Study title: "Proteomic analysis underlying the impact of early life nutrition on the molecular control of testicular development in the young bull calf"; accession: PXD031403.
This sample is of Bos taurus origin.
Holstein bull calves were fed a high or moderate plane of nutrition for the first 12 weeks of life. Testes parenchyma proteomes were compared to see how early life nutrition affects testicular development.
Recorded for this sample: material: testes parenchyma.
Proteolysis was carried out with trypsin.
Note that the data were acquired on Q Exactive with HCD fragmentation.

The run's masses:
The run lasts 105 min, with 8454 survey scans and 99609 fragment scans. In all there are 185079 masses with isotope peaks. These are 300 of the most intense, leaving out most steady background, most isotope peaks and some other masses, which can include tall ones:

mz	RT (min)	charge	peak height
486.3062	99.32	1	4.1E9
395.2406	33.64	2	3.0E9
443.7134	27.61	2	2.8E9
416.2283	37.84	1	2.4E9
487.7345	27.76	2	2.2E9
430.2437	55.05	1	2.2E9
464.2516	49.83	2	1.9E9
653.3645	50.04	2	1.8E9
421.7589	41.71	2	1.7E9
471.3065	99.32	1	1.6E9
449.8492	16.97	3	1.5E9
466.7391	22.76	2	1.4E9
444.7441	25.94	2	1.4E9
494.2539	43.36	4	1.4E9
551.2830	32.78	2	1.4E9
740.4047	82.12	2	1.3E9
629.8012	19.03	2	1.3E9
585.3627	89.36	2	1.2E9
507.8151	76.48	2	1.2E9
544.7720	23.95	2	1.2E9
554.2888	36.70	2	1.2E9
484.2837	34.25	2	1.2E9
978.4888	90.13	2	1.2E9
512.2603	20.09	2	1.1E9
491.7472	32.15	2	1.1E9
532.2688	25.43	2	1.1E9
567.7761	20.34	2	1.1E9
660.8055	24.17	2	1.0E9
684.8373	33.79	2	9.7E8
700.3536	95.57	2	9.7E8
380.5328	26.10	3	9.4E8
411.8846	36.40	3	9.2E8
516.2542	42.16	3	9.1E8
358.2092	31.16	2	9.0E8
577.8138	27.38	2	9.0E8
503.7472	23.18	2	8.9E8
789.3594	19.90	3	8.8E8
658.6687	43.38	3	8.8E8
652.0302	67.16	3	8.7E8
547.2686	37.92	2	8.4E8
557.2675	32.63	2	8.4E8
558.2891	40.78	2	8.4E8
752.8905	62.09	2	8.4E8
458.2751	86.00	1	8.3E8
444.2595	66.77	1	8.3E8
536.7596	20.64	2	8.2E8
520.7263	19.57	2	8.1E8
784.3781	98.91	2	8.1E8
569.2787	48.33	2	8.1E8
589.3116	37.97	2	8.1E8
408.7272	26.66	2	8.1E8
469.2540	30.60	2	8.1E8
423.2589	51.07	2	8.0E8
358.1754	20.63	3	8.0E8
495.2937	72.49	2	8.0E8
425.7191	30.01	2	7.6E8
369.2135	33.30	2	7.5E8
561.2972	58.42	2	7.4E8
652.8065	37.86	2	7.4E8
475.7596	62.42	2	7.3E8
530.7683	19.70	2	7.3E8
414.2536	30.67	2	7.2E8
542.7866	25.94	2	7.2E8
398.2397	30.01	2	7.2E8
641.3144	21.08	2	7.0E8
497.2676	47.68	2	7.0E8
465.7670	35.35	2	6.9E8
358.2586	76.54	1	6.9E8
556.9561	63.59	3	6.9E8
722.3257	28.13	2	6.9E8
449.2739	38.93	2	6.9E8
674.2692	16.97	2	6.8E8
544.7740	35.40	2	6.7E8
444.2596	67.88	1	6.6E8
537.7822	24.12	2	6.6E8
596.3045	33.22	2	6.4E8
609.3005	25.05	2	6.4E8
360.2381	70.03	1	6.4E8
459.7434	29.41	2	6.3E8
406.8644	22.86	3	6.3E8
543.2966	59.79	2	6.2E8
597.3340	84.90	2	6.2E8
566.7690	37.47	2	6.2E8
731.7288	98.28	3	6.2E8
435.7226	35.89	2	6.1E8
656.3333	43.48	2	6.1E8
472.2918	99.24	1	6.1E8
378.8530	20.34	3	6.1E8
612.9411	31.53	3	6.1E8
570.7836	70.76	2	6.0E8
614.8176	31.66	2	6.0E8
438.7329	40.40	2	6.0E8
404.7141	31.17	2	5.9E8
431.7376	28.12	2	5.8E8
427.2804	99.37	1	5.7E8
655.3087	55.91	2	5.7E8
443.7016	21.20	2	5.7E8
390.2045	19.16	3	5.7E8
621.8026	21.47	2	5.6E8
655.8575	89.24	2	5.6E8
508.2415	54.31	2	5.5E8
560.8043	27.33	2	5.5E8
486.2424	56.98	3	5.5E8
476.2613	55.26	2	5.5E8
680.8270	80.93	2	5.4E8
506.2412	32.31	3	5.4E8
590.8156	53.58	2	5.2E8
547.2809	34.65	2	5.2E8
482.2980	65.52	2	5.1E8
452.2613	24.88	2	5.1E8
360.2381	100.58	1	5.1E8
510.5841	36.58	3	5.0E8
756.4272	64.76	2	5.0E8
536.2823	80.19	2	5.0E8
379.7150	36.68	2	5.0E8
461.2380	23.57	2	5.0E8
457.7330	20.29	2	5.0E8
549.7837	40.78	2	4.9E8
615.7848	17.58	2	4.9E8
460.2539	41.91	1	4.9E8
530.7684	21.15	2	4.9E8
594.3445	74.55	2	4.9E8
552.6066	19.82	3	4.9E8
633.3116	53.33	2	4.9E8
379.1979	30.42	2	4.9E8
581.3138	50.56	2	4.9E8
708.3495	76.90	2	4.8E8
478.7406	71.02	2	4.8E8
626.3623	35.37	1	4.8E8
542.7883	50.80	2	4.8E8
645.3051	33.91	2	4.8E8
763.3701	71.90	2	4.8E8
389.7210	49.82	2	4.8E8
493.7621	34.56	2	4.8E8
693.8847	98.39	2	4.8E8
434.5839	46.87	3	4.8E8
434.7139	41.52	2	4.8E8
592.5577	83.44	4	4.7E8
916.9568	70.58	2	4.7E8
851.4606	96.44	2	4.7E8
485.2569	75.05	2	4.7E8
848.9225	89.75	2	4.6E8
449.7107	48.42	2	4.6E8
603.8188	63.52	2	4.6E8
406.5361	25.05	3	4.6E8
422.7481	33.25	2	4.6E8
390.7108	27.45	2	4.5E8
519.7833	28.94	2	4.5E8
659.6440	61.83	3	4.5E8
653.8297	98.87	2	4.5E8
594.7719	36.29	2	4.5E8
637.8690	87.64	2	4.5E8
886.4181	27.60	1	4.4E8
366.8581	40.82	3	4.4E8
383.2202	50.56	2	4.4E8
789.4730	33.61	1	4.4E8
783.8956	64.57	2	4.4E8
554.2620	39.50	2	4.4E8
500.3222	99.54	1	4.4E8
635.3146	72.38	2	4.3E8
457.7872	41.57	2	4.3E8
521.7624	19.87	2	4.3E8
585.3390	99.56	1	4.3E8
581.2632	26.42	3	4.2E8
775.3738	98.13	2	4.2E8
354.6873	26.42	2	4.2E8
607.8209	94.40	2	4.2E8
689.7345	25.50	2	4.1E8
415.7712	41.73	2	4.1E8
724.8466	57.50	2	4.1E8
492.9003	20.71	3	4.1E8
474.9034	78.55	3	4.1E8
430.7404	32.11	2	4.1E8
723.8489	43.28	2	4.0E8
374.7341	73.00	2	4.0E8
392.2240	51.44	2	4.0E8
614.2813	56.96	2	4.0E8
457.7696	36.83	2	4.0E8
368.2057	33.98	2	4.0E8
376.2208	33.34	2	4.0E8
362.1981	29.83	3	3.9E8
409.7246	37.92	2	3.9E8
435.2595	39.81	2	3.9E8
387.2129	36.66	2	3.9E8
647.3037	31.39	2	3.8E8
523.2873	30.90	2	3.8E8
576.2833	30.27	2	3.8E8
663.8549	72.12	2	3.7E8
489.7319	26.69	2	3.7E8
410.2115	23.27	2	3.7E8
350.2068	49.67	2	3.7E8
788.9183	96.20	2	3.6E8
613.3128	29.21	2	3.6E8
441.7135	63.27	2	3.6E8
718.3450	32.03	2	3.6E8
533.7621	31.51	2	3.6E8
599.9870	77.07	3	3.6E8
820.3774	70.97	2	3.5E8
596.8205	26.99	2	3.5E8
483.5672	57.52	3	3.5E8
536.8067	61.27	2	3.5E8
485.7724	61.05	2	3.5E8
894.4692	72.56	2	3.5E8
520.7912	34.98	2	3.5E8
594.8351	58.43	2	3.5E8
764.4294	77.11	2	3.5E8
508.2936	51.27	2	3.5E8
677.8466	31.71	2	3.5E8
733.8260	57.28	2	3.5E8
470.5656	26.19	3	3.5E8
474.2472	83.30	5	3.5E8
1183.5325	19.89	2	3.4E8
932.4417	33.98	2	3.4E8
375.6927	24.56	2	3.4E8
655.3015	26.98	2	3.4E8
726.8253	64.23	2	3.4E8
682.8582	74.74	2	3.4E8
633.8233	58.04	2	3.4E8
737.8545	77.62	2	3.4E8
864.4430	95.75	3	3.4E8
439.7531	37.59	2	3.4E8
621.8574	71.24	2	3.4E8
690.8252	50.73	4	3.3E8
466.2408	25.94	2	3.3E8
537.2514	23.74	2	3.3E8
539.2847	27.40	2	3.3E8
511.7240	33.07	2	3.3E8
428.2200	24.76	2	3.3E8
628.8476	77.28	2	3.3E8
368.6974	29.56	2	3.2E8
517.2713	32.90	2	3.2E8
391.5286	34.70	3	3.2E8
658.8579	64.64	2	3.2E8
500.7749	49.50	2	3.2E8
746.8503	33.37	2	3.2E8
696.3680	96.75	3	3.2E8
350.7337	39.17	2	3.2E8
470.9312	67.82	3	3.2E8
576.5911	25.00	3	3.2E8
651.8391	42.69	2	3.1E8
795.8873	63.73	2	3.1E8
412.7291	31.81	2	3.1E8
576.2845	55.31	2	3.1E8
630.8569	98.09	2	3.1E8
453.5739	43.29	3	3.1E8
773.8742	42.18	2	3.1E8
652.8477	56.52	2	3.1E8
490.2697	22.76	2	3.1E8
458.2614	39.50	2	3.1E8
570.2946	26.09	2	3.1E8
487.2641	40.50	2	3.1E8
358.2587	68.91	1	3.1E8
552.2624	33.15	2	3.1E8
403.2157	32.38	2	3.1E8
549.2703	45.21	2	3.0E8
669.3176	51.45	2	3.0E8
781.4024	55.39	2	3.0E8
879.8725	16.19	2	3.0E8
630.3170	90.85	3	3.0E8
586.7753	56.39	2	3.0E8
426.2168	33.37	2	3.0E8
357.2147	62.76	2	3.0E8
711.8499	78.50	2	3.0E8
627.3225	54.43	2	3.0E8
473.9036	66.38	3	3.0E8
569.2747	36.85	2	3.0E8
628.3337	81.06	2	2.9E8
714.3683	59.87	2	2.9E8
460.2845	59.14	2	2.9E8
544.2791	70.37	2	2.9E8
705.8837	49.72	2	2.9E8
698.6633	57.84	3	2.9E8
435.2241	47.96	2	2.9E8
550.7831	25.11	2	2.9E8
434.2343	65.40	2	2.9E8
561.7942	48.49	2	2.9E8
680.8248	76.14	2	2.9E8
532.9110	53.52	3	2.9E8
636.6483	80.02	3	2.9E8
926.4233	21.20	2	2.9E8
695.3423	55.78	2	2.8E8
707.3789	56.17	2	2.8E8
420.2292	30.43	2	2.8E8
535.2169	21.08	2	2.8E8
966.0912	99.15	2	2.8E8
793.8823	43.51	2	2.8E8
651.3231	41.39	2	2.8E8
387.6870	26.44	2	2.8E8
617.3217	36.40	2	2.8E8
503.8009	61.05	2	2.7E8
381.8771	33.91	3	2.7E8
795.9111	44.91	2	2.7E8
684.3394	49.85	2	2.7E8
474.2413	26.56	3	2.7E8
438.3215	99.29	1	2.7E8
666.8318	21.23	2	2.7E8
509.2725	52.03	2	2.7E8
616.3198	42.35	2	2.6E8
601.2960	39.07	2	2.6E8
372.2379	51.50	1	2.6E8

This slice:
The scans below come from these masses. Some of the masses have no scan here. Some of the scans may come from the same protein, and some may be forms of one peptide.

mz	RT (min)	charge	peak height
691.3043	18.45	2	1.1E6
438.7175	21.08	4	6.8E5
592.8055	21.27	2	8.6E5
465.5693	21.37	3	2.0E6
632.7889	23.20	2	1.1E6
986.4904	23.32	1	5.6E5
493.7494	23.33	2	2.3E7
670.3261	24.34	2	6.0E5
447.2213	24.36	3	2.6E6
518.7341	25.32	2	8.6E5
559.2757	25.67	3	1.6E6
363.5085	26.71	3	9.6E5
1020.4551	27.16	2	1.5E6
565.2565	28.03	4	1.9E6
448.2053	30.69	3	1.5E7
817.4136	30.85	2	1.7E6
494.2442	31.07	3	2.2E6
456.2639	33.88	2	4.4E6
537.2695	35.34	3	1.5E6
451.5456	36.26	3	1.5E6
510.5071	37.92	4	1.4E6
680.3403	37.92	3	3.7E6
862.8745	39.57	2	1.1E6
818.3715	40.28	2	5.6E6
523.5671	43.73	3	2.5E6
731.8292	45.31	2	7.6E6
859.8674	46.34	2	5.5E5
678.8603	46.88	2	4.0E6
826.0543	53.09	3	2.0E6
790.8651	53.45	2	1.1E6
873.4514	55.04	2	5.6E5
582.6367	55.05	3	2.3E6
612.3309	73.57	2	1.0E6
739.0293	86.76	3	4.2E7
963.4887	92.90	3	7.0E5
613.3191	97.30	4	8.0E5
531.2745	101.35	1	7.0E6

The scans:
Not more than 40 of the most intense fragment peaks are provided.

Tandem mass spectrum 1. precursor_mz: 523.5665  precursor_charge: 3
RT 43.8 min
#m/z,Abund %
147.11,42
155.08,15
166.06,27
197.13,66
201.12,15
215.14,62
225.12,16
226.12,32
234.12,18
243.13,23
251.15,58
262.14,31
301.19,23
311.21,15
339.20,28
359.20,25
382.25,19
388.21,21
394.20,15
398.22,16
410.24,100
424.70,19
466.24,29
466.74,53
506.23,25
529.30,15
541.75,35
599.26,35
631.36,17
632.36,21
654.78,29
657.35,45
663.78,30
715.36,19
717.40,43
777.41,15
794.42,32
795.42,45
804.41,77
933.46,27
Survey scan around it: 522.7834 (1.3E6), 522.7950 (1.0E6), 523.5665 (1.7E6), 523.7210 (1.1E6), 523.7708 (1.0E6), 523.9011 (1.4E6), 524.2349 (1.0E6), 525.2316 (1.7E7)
Annotation:
| m/z | ion |
|---|---|
| 147.11 | y1 |
| 215.14 | a2 |
| 225.12 | b2-H2O |
| 243.13 | b2 |
| 262.14 | y2 |
| 424.70 | y6++ |
| 506.23 | y7++ |
| 541.75 | y8++ |
| 599.26 | y9++ |
| 654.78 | y10-H2O++ |
| 663.78 | y10++ |
Call: ELEDAYWRDEDK
Estimated probability: 0.99

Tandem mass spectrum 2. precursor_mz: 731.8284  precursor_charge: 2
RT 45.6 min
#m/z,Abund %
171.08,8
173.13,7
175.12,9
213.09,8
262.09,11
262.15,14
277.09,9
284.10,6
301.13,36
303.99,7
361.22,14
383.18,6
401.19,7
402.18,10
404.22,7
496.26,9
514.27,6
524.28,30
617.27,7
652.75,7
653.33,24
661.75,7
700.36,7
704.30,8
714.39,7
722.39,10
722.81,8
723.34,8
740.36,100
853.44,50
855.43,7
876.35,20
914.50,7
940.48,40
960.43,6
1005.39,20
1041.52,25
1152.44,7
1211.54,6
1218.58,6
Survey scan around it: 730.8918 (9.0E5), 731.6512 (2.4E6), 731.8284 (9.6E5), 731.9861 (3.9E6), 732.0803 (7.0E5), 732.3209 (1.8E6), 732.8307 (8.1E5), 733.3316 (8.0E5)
Annotation:
| m/z | ion |
|---|---|
| 175.12 | y1 |
| 402.18 | b3 |
| 722.81 | precursor-H2O++ |
| 876.35 | b7 |
| 960.43 | y8 |
Call: QSWTDEESEVPR
Estimated probability: 0.90

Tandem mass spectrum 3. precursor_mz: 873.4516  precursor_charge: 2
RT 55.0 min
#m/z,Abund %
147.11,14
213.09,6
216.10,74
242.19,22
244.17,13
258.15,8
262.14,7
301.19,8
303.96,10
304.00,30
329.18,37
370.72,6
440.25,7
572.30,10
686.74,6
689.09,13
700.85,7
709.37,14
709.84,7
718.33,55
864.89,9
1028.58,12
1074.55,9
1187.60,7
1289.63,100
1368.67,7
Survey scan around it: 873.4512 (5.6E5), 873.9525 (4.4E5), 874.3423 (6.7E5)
Annotation:
| m/z | ion |
|---|---|
| 147.11 | y1 |
| 216.10 | b2 |
| 242.19 | int LK |
| 258.15 | y2-H2O |
| 301.19 | a3 |
| 329.18 | b3 |
| 440.25 | b4-NH3 |
| 572.30 | int PEVFV |
| 700.85 | y12-NH3++ |
| 709.37 | y12++ |
| 718.33 | y6 |
| 1028.58 | b9 |
| 1289.63 | y11 |
Call: TNLKPEVFVPSEEEK
Estimated probability: 0.90

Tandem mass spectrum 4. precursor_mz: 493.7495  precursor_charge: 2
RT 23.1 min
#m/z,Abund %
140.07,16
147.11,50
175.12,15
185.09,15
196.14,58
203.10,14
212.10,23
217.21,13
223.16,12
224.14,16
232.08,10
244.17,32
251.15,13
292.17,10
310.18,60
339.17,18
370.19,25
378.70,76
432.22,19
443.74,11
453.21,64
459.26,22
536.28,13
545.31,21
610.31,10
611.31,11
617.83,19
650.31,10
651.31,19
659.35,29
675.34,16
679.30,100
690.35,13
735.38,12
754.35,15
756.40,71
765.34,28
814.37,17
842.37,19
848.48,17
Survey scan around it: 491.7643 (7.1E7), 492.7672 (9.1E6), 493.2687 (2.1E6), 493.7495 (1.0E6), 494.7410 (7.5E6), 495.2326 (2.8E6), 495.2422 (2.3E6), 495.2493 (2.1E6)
Annotation:
| m/z | ion |
|---|---|
| 175.12 | y1 |
| 203.10 | a2 |
| 370.19 | y6-NH3++ |
| 378.70 | y6++ |
| 432.22 | y3 |
| 545.31 | y4 |
| 659.35 | y5 |
| 756.40 | y6 |
Call: ETPNLQER
Estimated probability: 0.99

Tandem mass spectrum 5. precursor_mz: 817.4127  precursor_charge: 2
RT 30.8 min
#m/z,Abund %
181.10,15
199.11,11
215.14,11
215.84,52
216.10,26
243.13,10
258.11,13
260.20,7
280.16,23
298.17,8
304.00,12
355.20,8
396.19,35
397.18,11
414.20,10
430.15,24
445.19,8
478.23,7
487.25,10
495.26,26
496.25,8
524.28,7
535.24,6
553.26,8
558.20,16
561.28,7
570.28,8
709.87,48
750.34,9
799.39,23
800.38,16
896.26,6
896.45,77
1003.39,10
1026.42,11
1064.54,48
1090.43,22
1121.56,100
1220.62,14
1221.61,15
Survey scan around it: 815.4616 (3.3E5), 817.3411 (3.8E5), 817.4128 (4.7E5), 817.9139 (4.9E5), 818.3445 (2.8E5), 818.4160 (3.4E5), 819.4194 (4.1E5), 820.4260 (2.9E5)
Annotation:
| m/z | ion |
|---|---|
| 181.10 | int PT-H2O |
| 199.11 | int PT |
| 216.10 | b2 |
| 280.16 | int PTV-H2O |
| 298.17 | int PTV |
| 355.20 | int PTVG |
| 396.19 | b4-H2O |
| 414.20 | b4 |
| 487.25 | y5 |
| 495.26 | b5-H2O |
| 553.26 | b6-NH3 |
| 561.28 | y12++ |
| 570.28 | b6 |
| 709.87 | y15++ |
| 799.39 | y8 |
| 896.45 | y9 |
| 1064.54 | y11 |
| 1121.56 | y12 |
| 1220.62 | y13 |
Call: TNPTVGPAPPSQGPADK
Estimated probability: 0.90

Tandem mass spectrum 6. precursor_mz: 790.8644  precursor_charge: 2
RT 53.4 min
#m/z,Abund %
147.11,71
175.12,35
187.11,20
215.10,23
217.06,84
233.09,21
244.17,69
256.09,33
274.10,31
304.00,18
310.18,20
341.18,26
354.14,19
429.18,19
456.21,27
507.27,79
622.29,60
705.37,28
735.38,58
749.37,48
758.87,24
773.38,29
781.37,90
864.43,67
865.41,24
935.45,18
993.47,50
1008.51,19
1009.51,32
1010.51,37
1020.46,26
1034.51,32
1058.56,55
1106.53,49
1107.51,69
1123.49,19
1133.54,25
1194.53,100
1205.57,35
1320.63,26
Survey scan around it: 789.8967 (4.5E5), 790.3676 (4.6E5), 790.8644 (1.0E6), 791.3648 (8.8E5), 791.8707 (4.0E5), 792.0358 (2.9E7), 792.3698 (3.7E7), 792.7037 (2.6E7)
Annotation:
| m/z | ion |
|---|---|
| 175.12 | y1 |
| 256.09 | b3-H2O |
| 274.10 | b3 |
| 456.21 | b5-H2O |
| 507.27 | y4 |
| 622.29 | y5 |
| 735.38 | y6 |
| 864.43 | y7 |
| 993.47 | y8 |
| 1107.51 | y9 |
| 1194.53 | y10 |
Call: EGSLSNEELDGFQR
Estimated probability: 0.99

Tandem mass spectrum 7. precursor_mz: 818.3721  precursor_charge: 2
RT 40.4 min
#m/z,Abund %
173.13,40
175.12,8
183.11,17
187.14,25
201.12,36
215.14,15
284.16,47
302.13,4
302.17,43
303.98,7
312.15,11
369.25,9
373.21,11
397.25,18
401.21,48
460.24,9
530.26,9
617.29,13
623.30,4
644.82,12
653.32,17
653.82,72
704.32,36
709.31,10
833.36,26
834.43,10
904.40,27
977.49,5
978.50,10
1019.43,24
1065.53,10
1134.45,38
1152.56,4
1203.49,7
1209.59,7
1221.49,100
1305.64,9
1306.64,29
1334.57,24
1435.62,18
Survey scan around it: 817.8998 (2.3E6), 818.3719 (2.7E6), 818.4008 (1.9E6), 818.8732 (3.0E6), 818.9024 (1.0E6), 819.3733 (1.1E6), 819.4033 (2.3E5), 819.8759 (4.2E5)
Annotation:
| m/z | ion |
|---|---|
| 173.13 | a2 |
| 175.12 | y1 |
| 183.11 | b2-H2O |
| 187.14 | int LT-CO |
| 201.12 | b2 |
| 215.14 | int LT |
| 284.16 | b3-H2O |
| 302.17 | b3 |
| 397.25 | b4-H2O |
| 401.21 | y3 |
| 530.26 | y4 |
| 617.29 | y5 |
| 704.32 | y6 |
| 709.31 | y13-H2O++ |
| 904.40 | y8 |
| 1019.43 | y9 |
| 1134.45 | y10 |
| 1203.49 | y11-H2O |
| 1221.49 | y11 |
| 1334.57 | y12 |
| 1435.62 | y13 |
Call: SLTLSDDAESSEPER
Estimated probability: 0.99

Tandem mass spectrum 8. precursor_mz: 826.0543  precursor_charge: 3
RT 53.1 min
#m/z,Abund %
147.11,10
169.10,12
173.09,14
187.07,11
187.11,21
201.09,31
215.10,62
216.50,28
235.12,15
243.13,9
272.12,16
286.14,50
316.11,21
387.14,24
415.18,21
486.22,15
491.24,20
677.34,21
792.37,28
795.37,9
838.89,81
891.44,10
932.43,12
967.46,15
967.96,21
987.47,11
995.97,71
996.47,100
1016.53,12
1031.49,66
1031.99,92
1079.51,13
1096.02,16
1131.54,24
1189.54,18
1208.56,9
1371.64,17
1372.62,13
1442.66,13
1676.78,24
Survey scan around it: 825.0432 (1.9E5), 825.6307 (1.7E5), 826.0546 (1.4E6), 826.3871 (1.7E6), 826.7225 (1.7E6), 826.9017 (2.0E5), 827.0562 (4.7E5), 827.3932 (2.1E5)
Annotation:
| m/z | ion |
|---|---|
| 147.11 | y1 |
| 173.09 | int AE-CO |
| 187.07 | int DA |
| 187.11 | a2 |
| 201.09 | int AE |
| 215.10 | b2 |
| 235.12 | int PH |
| 272.12 | int AEA |
| 286.14 | b3 |
| 316.11 | int DAE |
| 415.18 | b4 |
| 486.22 | b5 |
| 491.24 | y5 |
| 677.34 | y7 |
| 792.37 | y8 |
| 838.89 | y16++ |
| 891.44 | y9 |
| 967.46 | y19++ |
| 967.96 | y19++ 13C |
| 987.47 | y20-NH3++ |
| 995.97 | y20++ |
| 996.47 | y20++ 13C |
| 1031.49 | y21++ |
| 1031.99 | y21++ 13C |
| 1079.51 | y11 |
| 1096.02 | y22++ |
| 1131.54 | y23++ |
| 1208.56 | y12 |
| 1371.64 | y13 |
| 1442.66 | y14 |
| 1676.78 | y16 |
Call: VDAEAGGTVPHAYESTVDSVSGAEK
Estimated probability: 0.99

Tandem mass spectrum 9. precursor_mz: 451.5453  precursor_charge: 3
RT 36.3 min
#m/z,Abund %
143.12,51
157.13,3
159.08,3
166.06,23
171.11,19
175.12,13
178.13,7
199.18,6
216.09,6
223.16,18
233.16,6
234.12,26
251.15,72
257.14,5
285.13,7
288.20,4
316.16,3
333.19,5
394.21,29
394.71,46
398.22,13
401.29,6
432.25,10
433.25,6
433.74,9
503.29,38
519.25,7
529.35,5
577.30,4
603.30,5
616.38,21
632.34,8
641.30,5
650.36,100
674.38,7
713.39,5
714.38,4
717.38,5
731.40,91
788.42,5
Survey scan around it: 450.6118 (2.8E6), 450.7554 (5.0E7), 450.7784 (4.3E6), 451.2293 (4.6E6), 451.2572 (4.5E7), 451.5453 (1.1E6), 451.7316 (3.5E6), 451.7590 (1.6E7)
Annotation:
| m/z | ion |
|---|---|
| 159.08 | a2 |
| 641.30 | y11++ |
Call: ADDQWGPEGHLK
Estimated probability: 0.60

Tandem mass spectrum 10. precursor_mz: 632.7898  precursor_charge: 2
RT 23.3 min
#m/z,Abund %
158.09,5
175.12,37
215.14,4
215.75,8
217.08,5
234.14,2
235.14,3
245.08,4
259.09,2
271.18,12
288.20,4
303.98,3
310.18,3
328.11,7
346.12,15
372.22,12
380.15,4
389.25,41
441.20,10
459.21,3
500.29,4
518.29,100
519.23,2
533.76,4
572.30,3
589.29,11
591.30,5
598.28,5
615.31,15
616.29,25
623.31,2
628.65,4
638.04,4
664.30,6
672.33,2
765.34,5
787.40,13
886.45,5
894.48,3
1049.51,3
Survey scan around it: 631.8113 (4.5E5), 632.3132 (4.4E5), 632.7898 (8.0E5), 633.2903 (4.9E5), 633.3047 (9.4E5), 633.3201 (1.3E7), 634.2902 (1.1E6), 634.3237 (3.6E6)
Annotation:
| m/z | ion |
|---|---|
| 234.14 | y2 |
| 259.09 | b2 |
| 664.30 | y6 |
| 765.34 | y7 |
Call: EELQTPM(+15.99)GESK
Estimated probability: 0.90

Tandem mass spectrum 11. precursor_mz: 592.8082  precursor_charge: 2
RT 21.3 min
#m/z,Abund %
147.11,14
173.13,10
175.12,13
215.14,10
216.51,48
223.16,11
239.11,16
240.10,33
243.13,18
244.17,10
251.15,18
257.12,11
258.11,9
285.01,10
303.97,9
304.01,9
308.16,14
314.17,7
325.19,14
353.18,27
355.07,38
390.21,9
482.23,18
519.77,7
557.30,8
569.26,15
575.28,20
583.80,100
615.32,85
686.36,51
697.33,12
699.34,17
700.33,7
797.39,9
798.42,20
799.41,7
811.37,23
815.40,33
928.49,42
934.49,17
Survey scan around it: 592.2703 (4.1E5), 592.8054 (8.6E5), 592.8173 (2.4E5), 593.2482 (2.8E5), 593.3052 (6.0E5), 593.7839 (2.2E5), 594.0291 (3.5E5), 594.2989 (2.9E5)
Annotation:
| m/z | ion |
|---|---|
| 175.12 | y1 |
| 215.14 | int LE-CO |
| 239.11 | b2-H2O |
| 240.10 | b2-NH3 |
| 243.13 | int LE |
| 257.12 | b2 |
| 308.16 | y5++ |
| 314.17 | int LEA |
| 353.18 | b3-NH3 |
| 390.21 | y3 |
| 482.23 | b4-NH3 |
| 519.77 | y9-H2O++ |
| 583.80 | precursor-H2O++ |
| 615.32 | y5 |
| 686.36 | y6 |
| 797.39 | y7-H2O |
| 815.40 | y7 |
| 928.49 | y8 |
Call: QQLEAPQSQR
Estimated probability: 0.90

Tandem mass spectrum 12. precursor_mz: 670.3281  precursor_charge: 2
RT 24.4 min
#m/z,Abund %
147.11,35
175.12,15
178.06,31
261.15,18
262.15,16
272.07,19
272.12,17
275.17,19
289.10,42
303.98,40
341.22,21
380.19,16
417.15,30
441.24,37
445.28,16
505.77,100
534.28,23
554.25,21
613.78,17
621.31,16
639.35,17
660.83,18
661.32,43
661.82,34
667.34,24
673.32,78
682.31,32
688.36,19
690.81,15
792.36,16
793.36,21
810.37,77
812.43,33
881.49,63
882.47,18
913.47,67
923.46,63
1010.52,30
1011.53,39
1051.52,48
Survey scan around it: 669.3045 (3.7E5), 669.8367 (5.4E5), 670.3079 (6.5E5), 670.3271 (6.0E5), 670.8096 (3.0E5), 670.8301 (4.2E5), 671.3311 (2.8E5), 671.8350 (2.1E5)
Annotation:
| m/z | ion |
|---|---|
| 147.11 | y1 |
| 261.15 | y2 |
| 613.78 | y11++ |
| 639.35 | a6 |
| 661.32 | precursor-H2O++ |
| 661.82 | precursor-NH3++ |
| 667.34 | b6 |
| 673.32 | y6 |
| 792.36 | y7-H2O |
| 793.36 | y7-NH3 |
| 810.37 | y7 |
| 923.46 | y8 |
Call: LSESLHPADENK
Estimated probability: 0.99

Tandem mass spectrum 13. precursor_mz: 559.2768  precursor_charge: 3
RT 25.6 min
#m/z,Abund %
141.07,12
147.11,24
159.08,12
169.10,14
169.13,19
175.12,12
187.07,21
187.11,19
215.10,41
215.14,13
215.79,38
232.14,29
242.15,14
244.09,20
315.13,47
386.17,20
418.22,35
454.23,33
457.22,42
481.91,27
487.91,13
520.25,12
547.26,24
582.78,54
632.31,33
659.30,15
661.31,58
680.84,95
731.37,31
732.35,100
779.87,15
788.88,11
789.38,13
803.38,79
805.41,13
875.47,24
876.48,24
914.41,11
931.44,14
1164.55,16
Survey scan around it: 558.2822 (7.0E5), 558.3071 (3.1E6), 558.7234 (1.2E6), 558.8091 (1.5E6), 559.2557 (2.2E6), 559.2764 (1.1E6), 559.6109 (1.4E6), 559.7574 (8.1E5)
Annotation:
| m/z | ion |
|---|---|
| 147.11 | y1 |
| 187.11 | a2 |
| 215.10 | b2 |
| 454.23 | y13+++ |
| 487.91 | y14+++ |
| 582.78 | y11++ |
| 632.31 | y12++ |
| 680.84 | y13++ |
| 731.37 | y14++ |
| 779.87 | y15-H2O++ |
| 788.88 | y15++ |
| 789.38 | y15++ 13C |
| 1164.55 | y11 |
Call: VDTPVGSESGDRTVEK
Estimated probability: 0.90

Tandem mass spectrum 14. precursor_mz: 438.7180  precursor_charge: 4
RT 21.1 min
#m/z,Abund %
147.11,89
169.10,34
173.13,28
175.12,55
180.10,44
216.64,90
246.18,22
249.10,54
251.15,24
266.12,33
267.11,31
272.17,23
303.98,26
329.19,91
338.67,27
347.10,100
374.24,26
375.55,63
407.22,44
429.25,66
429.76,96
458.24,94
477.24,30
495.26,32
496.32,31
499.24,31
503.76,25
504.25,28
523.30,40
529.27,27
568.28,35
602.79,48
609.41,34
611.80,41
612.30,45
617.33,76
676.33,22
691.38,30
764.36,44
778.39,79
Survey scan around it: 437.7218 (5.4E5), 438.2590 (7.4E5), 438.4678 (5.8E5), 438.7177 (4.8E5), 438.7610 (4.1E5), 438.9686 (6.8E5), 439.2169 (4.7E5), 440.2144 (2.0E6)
Annotation:
| m/z | ion |
|---|---|
| 175.12 | y1 |
| 266.12 | b3 |
| 272.17 | y2 |
| 329.19 | y3 |
| 458.24 | y4 |
| 503.76 | b10++ |
| 504.25 | b10++ 13C |
| 529.27 | y5 |
| 568.28 | b11++ |
| 602.79 | b12-H2O++ |
| 611.80 | b12++ |
| 612.30 | y11-NH3++ |
Call: AGHSSALRPEESAEGPR selected as M+1
Estimated probability: 0.99

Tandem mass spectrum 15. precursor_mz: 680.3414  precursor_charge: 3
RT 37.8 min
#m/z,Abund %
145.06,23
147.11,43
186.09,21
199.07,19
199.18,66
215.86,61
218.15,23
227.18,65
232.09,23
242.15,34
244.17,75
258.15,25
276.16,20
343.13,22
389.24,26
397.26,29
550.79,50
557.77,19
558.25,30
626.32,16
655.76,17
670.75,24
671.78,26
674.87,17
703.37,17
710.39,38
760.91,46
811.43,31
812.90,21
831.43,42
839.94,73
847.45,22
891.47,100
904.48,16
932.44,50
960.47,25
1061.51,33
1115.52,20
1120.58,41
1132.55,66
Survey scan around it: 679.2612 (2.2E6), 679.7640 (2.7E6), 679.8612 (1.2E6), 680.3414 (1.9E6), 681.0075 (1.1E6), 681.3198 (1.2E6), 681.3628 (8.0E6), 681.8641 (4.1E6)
Annotation:
| m/z | ion |
|---|---|
| 145.06 | b2 |
| 147.11 | y1 |
| 232.09 | b3 |
| 244.17 | y2 |
| 343.13 | b4-H2O |
| 674.87 | y12++ |
| 710.39 | y6 |
| 760.91 | y14++ |
| 811.43 | y15++ |
| 831.43 | y16-NH3++ |
| 839.94 | y16++ |
| 847.45 | y7 |
Call: SGSEGTTASTSLIHHSEIPK
Estimated probability: 0.99

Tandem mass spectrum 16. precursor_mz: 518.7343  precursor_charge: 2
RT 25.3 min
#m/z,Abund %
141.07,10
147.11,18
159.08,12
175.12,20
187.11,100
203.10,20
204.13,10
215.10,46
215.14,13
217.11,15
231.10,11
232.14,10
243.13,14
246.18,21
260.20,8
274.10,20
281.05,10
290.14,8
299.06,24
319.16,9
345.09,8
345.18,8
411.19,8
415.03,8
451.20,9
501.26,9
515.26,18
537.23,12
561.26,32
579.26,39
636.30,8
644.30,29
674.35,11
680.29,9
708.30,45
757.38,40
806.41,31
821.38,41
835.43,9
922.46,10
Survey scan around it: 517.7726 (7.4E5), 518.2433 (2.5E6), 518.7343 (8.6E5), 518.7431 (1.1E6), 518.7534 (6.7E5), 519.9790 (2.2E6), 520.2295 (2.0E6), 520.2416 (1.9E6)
Annotation:
| m/z | ion |
|---|---|
| 147.11 | y1 |
| 159.08 | a2 |
| 187.11 | y2-NH3 |
| 204.13 | y2 |
| 319.16 | y3 |
| 680.29 | y6 |
Call: EGGLM(+15.99)DVDGK
Estimated probability: 0.90
Probably co-isolated: DVLEQM(+15.99)ER, charge 2, m/z 518.24; its peaks: y1 175.12, b2 215.10, y3 451.20, y4 579.26, y5 708.30, y6 821.38

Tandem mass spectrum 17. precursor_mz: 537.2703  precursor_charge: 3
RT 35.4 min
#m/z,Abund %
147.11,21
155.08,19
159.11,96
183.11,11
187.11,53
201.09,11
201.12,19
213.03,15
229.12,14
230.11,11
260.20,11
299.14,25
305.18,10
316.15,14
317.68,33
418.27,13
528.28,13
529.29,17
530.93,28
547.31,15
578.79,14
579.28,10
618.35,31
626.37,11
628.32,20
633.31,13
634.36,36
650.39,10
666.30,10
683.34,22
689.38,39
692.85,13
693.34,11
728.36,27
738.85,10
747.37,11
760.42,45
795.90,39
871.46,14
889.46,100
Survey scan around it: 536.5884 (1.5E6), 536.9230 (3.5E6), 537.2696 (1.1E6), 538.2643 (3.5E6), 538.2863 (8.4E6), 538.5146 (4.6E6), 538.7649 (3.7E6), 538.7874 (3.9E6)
Annotation:
| m/z | ion |
|---|---|
| 155.08 | b2 |
| 578.79 | y10++ |
| 628.32 | y11++ |
| 692.85 | y12++ |
| 728.36 | y13++ |
Call: GPAEVENIPADADRR
Estimated probability: 0.90

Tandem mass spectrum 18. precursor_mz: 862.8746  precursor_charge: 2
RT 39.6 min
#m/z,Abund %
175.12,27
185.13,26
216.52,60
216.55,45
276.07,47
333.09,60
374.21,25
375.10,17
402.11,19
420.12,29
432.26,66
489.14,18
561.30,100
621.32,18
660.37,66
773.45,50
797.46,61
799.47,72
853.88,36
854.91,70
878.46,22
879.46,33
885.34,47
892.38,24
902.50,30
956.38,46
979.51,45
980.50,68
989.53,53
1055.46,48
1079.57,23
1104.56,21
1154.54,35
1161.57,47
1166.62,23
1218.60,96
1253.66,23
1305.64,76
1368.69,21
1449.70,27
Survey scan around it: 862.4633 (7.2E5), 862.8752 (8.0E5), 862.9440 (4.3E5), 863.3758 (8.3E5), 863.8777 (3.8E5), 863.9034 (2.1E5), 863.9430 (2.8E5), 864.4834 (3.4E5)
Annotation:
| m/z | ion |
|---|---|
| 175.12 | y1 |
| 276.07 | b2 |
| 333.09 | b3 |
| 402.11 | b4-H2O |
| 420.12 | b4 |
| 432.26 | y4 |
| 489.14 | b5-H2O |
| 561.30 | y5 |
| 660.37 | y6 |
| 773.45 | y7 |
| 853.88 | precursor-H2O++ |
| 902.50 | y8 |
| 989.53 | y9 |
| 1104.56 | y10 |
| 1161.57 | y11 |
| 1218.60 | y12 |
| 1305.64 | y13 |
| 1449.70 | y15 |
Call: C(+57.02)DGSSGGDSELVEGTVR
Estimated probability: 0.99

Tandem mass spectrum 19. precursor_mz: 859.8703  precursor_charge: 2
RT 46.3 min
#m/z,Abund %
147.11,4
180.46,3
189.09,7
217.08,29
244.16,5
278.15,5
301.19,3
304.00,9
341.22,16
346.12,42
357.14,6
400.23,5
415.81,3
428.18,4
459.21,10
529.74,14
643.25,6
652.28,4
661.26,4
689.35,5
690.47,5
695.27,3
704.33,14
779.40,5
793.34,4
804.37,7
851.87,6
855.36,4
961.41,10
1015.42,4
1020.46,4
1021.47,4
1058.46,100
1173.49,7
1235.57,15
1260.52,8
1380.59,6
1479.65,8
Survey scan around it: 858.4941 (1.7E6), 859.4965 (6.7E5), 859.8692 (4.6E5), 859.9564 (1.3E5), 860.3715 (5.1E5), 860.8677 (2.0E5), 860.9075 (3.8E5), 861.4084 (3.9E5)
Annotation:
| m/z | ion |
|---|---|
| 147.11 | y1 |
| 189.09 | a2 |
| 217.08 | b2 |
| 278.15 | y2 |
| 346.12 | b3 |
| 459.21 | b4 |
| 529.74 | y9++ |
| 643.25 | b6-H2O |
| 652.28 | int PPC(+57.02)PAE |
| 704.33 | y6 |
| 855.36 | b8 |
| 961.41 | y8 |
| 1058.46 | y9 |
| 1173.49 | y10 |
| 1260.52 | y11 |
Call: SEELSDPPC(+57.02)PAEEMK
Estimated probability: 0.99

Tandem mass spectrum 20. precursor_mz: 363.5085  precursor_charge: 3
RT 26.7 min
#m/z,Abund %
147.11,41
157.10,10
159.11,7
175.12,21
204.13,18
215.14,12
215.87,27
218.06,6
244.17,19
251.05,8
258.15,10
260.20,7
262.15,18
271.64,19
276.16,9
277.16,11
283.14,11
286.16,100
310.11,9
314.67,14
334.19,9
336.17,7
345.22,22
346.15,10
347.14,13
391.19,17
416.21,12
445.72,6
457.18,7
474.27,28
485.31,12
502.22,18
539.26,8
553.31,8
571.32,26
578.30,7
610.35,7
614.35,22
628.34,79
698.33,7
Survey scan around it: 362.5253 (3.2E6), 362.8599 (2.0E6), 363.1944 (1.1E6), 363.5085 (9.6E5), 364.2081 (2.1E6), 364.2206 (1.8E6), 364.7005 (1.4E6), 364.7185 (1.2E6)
Annotation:
| m/z | ion |
|---|---|
| 175.12 | y1 |
| 262.15 | y2 |
| 310.11 | b3 |
| 391.19 | y3 |
| 457.18 | b4 |
| 502.22 | y4-NH3 |
| 698.33 | b6 |
Call: DGHFLQESR
Estimated probability: 0.90

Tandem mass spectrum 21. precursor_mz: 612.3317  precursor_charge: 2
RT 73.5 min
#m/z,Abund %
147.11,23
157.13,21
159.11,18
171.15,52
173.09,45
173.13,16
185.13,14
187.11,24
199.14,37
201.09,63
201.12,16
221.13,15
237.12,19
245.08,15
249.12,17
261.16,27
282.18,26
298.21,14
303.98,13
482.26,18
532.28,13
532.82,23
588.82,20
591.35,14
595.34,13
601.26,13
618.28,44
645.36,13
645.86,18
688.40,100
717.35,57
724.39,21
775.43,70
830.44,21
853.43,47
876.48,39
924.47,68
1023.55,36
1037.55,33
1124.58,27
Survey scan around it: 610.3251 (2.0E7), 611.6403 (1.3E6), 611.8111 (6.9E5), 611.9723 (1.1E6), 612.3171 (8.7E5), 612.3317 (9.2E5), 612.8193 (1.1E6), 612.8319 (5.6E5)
Annotation:
| m/z | ion |
|---|---|
| 147.11 | y1 |
| 159.11 | a2 |
| 187.11 | b2 |
| 282.18 | b3-H2O |
| 482.26 | y4 |
| 595.34 | y5 |
| 724.39 | y6 |
| 853.43 | y7 |
| 924.47 | y8 |
| 1037.55 | y9 |
| 1124.58 | y10 |
Call: VSLAEELATYK
Estimated probability: 0.99
Probably co-isolated: VVVAENFDEIVNNENK, charge 3, m/z 611.64; its peaks: b2 199.14, y2 261.16, b3 298.21, y5 618.28, y6 717.35, y7 830.44

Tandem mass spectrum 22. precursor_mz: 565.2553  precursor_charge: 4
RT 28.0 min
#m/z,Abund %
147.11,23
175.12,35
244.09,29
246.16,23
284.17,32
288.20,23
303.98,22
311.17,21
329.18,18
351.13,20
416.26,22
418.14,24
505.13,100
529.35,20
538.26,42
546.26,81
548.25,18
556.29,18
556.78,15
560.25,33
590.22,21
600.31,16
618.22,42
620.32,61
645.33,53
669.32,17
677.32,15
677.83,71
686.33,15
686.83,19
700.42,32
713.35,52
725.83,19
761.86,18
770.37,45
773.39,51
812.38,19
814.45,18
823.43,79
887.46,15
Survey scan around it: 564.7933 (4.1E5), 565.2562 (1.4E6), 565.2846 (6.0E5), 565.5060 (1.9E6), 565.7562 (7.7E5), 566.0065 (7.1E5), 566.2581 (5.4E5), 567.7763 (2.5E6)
Annotation:
| m/z | ion |
|---|---|
| 147.11 | y1 |
| 284.17 | y2 |
| 311.17 | int LTN-H2O |
| 329.18 | int LTN |
| 505.13 | b4 |
| 618.22 | b5 |
| 620.32 | y11++ |
| 669.32 | y12-NH3++ |
| 677.83 | y12++ |
| 713.35 | y13++ |
| 761.86 | y14-NH3++ |
| 770.37 | y14++ |
| 812.38 | y15-NH3++ |
| 823.43 | y7 |
Call: C(+57.02)DNDLTNADSNSKPEEAIHK
Estimated probability: 0.90
Probably co-isolated: ADGLQVGQDAR, charge 2, m/z 565.28; its peaks: y1 175.12, b3 244.09, y2 246.16, y5 546.26, y6 645.33, y7 773.39

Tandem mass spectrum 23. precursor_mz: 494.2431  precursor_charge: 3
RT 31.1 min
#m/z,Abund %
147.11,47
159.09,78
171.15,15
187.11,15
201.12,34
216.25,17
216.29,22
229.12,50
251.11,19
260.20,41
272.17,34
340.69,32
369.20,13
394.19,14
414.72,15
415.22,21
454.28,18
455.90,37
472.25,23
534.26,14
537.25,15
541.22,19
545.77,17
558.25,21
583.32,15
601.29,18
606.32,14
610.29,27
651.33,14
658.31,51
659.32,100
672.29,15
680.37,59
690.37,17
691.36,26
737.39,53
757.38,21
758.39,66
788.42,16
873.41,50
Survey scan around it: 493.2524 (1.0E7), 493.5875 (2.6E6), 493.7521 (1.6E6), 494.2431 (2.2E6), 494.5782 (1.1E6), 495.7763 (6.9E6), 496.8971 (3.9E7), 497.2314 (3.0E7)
Annotation:
| m/z | ion |
|---|---|
| 147.11 | y1 |
| 159.09 | immonium W |
| 260.20 | y2 |
| 340.69 | y6++ |
| 369.20 | y7++ |
| 454.28 | y4 |
| 534.26 | int PEGHL |
| 541.22 | b5-NH3 |
| 558.25 | b5 |
| 583.32 | y5 |
| 680.37 | y6 |
| 737.39 | y7 |
Call: KADDQWGPEGHLK
Estimated probability: 0.99

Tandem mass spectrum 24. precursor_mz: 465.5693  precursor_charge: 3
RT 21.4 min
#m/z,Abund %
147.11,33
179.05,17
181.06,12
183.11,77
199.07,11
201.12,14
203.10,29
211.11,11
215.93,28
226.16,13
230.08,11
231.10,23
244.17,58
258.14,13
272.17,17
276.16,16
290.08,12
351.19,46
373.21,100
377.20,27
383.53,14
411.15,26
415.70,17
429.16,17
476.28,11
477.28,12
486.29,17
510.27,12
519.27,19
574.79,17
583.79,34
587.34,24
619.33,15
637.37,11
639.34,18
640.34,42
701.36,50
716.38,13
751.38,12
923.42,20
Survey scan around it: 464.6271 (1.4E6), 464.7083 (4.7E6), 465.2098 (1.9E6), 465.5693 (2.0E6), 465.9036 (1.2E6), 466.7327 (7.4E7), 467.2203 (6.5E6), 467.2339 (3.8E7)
Annotation:
| m/z | ion |
|---|---|
| 147.11 | y1 |
| 201.12 | a2 |
| 211.11 | b2-H2O |
| 226.16 | y2-H2O |
| 244.17 | y2 |
| 477.28 | y4-NH3 |
| 510.27 | y8-H2O++ |
| 519.27 | y8++ |
| 574.79 | y9-H2O++ |
| 583.79 | y9++ |
Call: EVEEEERHIPK
Estimated probability: 0.90

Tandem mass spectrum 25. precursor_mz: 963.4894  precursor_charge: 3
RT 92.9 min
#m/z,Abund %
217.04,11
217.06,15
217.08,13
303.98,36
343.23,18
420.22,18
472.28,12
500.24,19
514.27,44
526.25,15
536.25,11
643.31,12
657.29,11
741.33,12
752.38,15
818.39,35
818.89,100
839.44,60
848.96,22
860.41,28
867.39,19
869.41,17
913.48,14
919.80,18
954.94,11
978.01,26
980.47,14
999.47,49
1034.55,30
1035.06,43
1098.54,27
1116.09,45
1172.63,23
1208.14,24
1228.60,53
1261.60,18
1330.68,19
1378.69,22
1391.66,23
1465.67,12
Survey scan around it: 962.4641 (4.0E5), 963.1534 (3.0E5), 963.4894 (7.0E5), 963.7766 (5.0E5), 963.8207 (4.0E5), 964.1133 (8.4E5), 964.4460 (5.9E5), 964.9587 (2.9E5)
Annotation:
| m/z | ion |
|---|---|
| 343.23 | y3 |
| 472.28 | y4 |
| 526.25 | int PDEAL |
| 657.29 | b6 |
| 848.96 | y15++ |
| 913.48 | y16++ |
| 978.01 | y17++ |
| 1034.55 | y18++ |
| 1035.06 | y18++ 13C |
| 1116.09 | y19++ |
| 1172.63 | y20++ |
| 1208.14 | y21++ |
| 1378.69 | y24++ |
Call: MPDEALYLEEPVRPEAALYVEEPVK selected as M+1
Estimated probability: 0.90

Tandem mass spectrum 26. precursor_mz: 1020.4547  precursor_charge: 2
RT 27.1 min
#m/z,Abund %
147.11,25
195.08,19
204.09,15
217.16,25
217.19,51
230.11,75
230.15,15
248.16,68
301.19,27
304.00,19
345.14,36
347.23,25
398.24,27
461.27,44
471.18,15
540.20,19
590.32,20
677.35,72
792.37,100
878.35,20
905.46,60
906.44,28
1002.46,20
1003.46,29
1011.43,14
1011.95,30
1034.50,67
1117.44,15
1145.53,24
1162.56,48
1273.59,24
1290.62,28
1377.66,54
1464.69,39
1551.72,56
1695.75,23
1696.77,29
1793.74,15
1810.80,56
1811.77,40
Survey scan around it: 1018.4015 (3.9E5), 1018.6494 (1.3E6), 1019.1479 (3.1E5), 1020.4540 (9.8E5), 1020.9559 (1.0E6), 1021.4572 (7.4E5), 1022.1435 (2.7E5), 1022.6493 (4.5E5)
Annotation:
| m/z | ion |
|---|---|
| 147.11 | y1 |
| 230.11 | b2 |
| 230.15 | y2-H2O |
| 248.16 | y2 |
| 345.14 | b3 |
| 347.23 | y3 |
| 461.27 | y4 |
| 471.18 | b5-H2O |
| 590.32 | y5 |
| 677.35 | y6 |
| 792.37 | y7 |
| 878.35 | b9 |
| 905.46 | y8 |
| 1011.95 | precursor-NH3++ |
| 1034.50 | y9 |
| 1117.44 | b11-H2O |
| 1145.53 | y10-NH3 |
| 1162.56 | y10 |
| 1273.59 | y11-NH3 |
| 1290.62 | y11 |
| 1377.66 | y12 |
| 1464.69 | y13 |
| 1551.72 | y14 |
| 1810.80 | y17 |
Call: TQDGSSSSQQELDSENVTK
Estimated probability: 0.99

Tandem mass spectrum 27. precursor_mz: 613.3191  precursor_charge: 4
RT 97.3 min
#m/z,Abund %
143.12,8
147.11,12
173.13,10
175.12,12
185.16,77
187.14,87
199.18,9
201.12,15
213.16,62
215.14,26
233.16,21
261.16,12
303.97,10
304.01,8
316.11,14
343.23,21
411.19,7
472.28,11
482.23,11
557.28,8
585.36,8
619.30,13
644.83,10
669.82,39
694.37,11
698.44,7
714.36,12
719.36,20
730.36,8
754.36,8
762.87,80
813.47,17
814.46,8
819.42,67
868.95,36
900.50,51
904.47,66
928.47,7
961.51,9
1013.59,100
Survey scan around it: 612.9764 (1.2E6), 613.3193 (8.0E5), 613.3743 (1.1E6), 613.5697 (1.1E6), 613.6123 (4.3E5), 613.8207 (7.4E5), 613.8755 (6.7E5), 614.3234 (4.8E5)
Annotation:
| m/z | ion |
|---|---|
| 173.13 | int LS-CO |
| 175.12 | y1 |
| 187.14 | a2 |
| 201.12 | int LS |
| 215.14 | b2 |
| 316.11 | int EDA |
| 619.30 | y10++ |
| 669.82 | y11++ |
| 694.37 | y5 |
| 714.36 | b7 |
| 719.36 | y12++ |
| 754.36 | y13-NH3++ |
| 762.87 | y13++ |
| 819.42 | y14++ |
| 868.95 | y15++ |
| 904.47 | y16++ |
Call: TIEDAIAVLSVTEEAVDRHPER
Estimated probability: 0.90
Probably co-isolated: LVLSDLLEPVK, charge 2, m/z 613.37; its peaks: y1 147.11, b2 213.16, y3 343.23, y4 472.28, y5 585.36, y6 698.44, y7 813.47, y8 900.50, y9 1013.59

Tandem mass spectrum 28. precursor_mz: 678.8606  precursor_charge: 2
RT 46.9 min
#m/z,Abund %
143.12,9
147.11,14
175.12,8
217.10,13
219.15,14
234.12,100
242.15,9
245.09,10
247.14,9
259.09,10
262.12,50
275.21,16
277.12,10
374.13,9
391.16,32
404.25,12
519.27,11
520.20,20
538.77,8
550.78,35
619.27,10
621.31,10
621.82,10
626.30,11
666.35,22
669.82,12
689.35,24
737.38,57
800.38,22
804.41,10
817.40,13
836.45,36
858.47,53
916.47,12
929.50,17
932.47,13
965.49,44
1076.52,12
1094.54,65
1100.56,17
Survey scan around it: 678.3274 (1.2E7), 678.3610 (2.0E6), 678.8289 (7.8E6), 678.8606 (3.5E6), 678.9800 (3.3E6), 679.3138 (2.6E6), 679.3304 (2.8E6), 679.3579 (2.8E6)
Annotation:
| m/z | ion |
|---|---|
| 143.12 | a2 |
| 175.12 | y1 |
| 858.47 | y8 |
| 929.50 | y9 |
Call: GLEQAPEGTISVR
Estimated probability: 0.90
Probably co-isolated: NFEEVAFDEKK, charge 2, m/z 678.33; its peaks: y1 147.11, b2 262.12, y2 275.21, b3 391.16, y3 404.25, b5 619.27, y5 666.35, y6 737.38, y7 836.45, y8 965.49, y9 1094.54

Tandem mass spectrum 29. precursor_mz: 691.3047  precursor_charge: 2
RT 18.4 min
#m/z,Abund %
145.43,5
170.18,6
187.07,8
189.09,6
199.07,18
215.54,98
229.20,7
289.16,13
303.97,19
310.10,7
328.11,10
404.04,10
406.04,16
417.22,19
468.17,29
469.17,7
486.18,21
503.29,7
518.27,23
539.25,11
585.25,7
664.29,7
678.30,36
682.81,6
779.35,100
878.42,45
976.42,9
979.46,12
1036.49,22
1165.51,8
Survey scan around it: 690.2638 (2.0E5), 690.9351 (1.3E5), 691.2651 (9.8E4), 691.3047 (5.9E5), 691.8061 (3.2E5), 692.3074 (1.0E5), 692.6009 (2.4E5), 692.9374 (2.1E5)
Annotation:
| m/z | ion |
|---|---|
| 187.07 | int EG |
| 189.09 | a2 |
| 199.07 | b2-H2O |
| 289.16 | y3 |
| 328.11 | b3-H2O |
| 417.22 | y5 |
| 486.18 | b5-H2O |
| 518.27 | y6 |
| 585.25 | b6-H2O |
| 678.30 | y7 |
| 779.35 | y8 |
| 878.42 | y9 |
| 979.46 | y10 |
| 1036.49 | y11 |
| 1165.51 | y12 |
Call: ESEGTVTC(+57.02)TGAGGR
Estimated probability: 0.99

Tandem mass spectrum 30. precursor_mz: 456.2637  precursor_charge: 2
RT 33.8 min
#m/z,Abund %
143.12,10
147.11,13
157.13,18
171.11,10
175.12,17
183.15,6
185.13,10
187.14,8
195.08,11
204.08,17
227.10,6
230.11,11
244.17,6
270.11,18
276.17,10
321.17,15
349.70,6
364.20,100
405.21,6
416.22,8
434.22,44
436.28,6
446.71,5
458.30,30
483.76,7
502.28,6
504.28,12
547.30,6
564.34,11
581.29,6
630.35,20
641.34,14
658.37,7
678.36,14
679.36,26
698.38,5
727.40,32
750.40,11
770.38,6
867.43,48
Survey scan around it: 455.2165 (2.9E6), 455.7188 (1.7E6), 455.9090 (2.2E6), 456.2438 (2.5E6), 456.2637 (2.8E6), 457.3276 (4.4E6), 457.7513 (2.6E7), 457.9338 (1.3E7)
Annotation:
| m/z | ion |
|---|---|
| 147.11 | y1 |
| 157.13 | a2 |
| 185.13 | b2 |
| 270.11 | int PGD |
| 364.20 | y7++ |
| 458.30 | y4 |
| 581.29 | int PGDPTL |
| 630.35 | y6 |
| 727.40 | y7 |
Call: LAPGDPTLK
Estimated probability: 0.99
Probably co-isolated: TQGLVPEHVETR, charge 3, m/z 455.91; its peaks: y1 175.12, b2 230.11, y2 276.17, y3 405.21, y4 504.28, y5 641.34, y6 770.38, y7 867.43

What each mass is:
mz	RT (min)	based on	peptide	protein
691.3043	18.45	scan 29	ESEGTVTC(+57.02)TGAGGR	BOD1L1
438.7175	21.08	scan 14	AGHSSALRPEESAEGPR selected as M+1	BOD1L1
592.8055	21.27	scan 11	QQLEAPQSQR	SYNC
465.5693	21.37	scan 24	EVEEEERHIPK	BOD1L1
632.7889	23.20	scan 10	EELQTPM(+15.99)GESK	BOD1L1
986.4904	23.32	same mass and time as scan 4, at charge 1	ETPNLQER	BOD1L1
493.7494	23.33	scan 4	ETPNLQER	BOD1L1
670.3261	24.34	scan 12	LSESLHPADENK	BOD1L1
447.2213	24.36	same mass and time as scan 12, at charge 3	LSESLHPADENK	BOD1L1
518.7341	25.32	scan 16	EGGLM(+15.99)DVDGK	BOD1L1
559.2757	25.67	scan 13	VDTPVGSESGDRTVEK	BOD1L1
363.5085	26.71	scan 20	DGHFLQESR	SYNC
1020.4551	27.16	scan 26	TQDGSSSSQQELDSENVTK	BOD1L1
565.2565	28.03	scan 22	C(+57.02)DNDLTNADSNSKPEEAIHK	BOD1L1
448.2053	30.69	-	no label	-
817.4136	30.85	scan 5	TNPTVGPAPPSQGPADK	SRGAP1
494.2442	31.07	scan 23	KADDQWGPEGHLK	BOD1L1
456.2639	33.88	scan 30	LAPGDPTLK	BOD1L1
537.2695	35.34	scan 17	GPAEVENIPADADRR	BOD1L1
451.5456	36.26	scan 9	ADDQWGPEGHLK (uncertain)	BOD1L1, if the peptide is right
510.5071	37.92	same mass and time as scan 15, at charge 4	SGSEGTTASTSLIHHSEIPK	BOD1L1
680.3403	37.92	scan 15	SGSEGTTASTSLIHHSEIPK	BOD1L1
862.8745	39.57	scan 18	C(+57.02)DGSSGGDSELVEGTVR	BOD1L1
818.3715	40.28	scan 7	SLTLSDDAESSEPER	BOD1L1
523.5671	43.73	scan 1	ELEDAYWRDEDK	CCDC124
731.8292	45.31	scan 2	QSWTDEESEVPR	BOD1L1
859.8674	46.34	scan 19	SEELSDPPC(+57.02)PAEEMK	BOD1L1
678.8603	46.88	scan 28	GLEQAPEGTISVR	BOD1L1
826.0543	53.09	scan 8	VDAEAGGTVPHAYESTVDSVSGAEK	BOD1L1
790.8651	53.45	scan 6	EGSLSNEELDGFQR	BOD1L1
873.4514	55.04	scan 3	TNLKPEVFVPSEEEK	BOD1L1
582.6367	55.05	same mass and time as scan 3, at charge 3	TNLKPEVFVPSEEEK	BOD1L1
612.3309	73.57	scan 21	VSLAEELATYK	SYNC
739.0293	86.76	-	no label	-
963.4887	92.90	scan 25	MPDEALYLEEPVRPEAALYVEEPVK selected as M+1	SYNC
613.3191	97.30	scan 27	TIEDAIAVLSVTEEAVDRHPER	CCDC124
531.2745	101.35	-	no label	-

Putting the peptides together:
- Scans 1 and 27: 2 peptides of Coiled-coil domain-containing protein 124 (CCDC124, Q2TBV6). These scans cover residues 33-44 and 146-167 of its 223 residues.
- Scans 2, 3, 4, 6, 7, 8, 10, 12, 13, 14, 15, 16, 17, 18, 19, 22, 23, 24, 26, 28, 29 and 30: 22 peptides of Biorientation of chromosomes in cell division 1 like 1 (BOD1L1, A0AAA9T5M5). These scans cover residues 275-289, 632-643, 872-891, 1133-1151, 1161-1171, 1263-1271, 1306-1337, 1380-1395, 1401-1410, 1454-1468, 1655-1671, 1691-1704, 1714-1727, 1908-1932, 2088-2104, 2463-2475, 2486-2498, 2601-2615, 2692-2702, 2853-2860 and 2885-2899 of its 2982 residues. Scan 9 may belong here too.
- Scans 11, 20, 21 and 25: 4 peptides of SYNC protein (SYNC, A8E4L9). These scans cover residues 91-115, 302-320 and 441-451 of its 479 residues.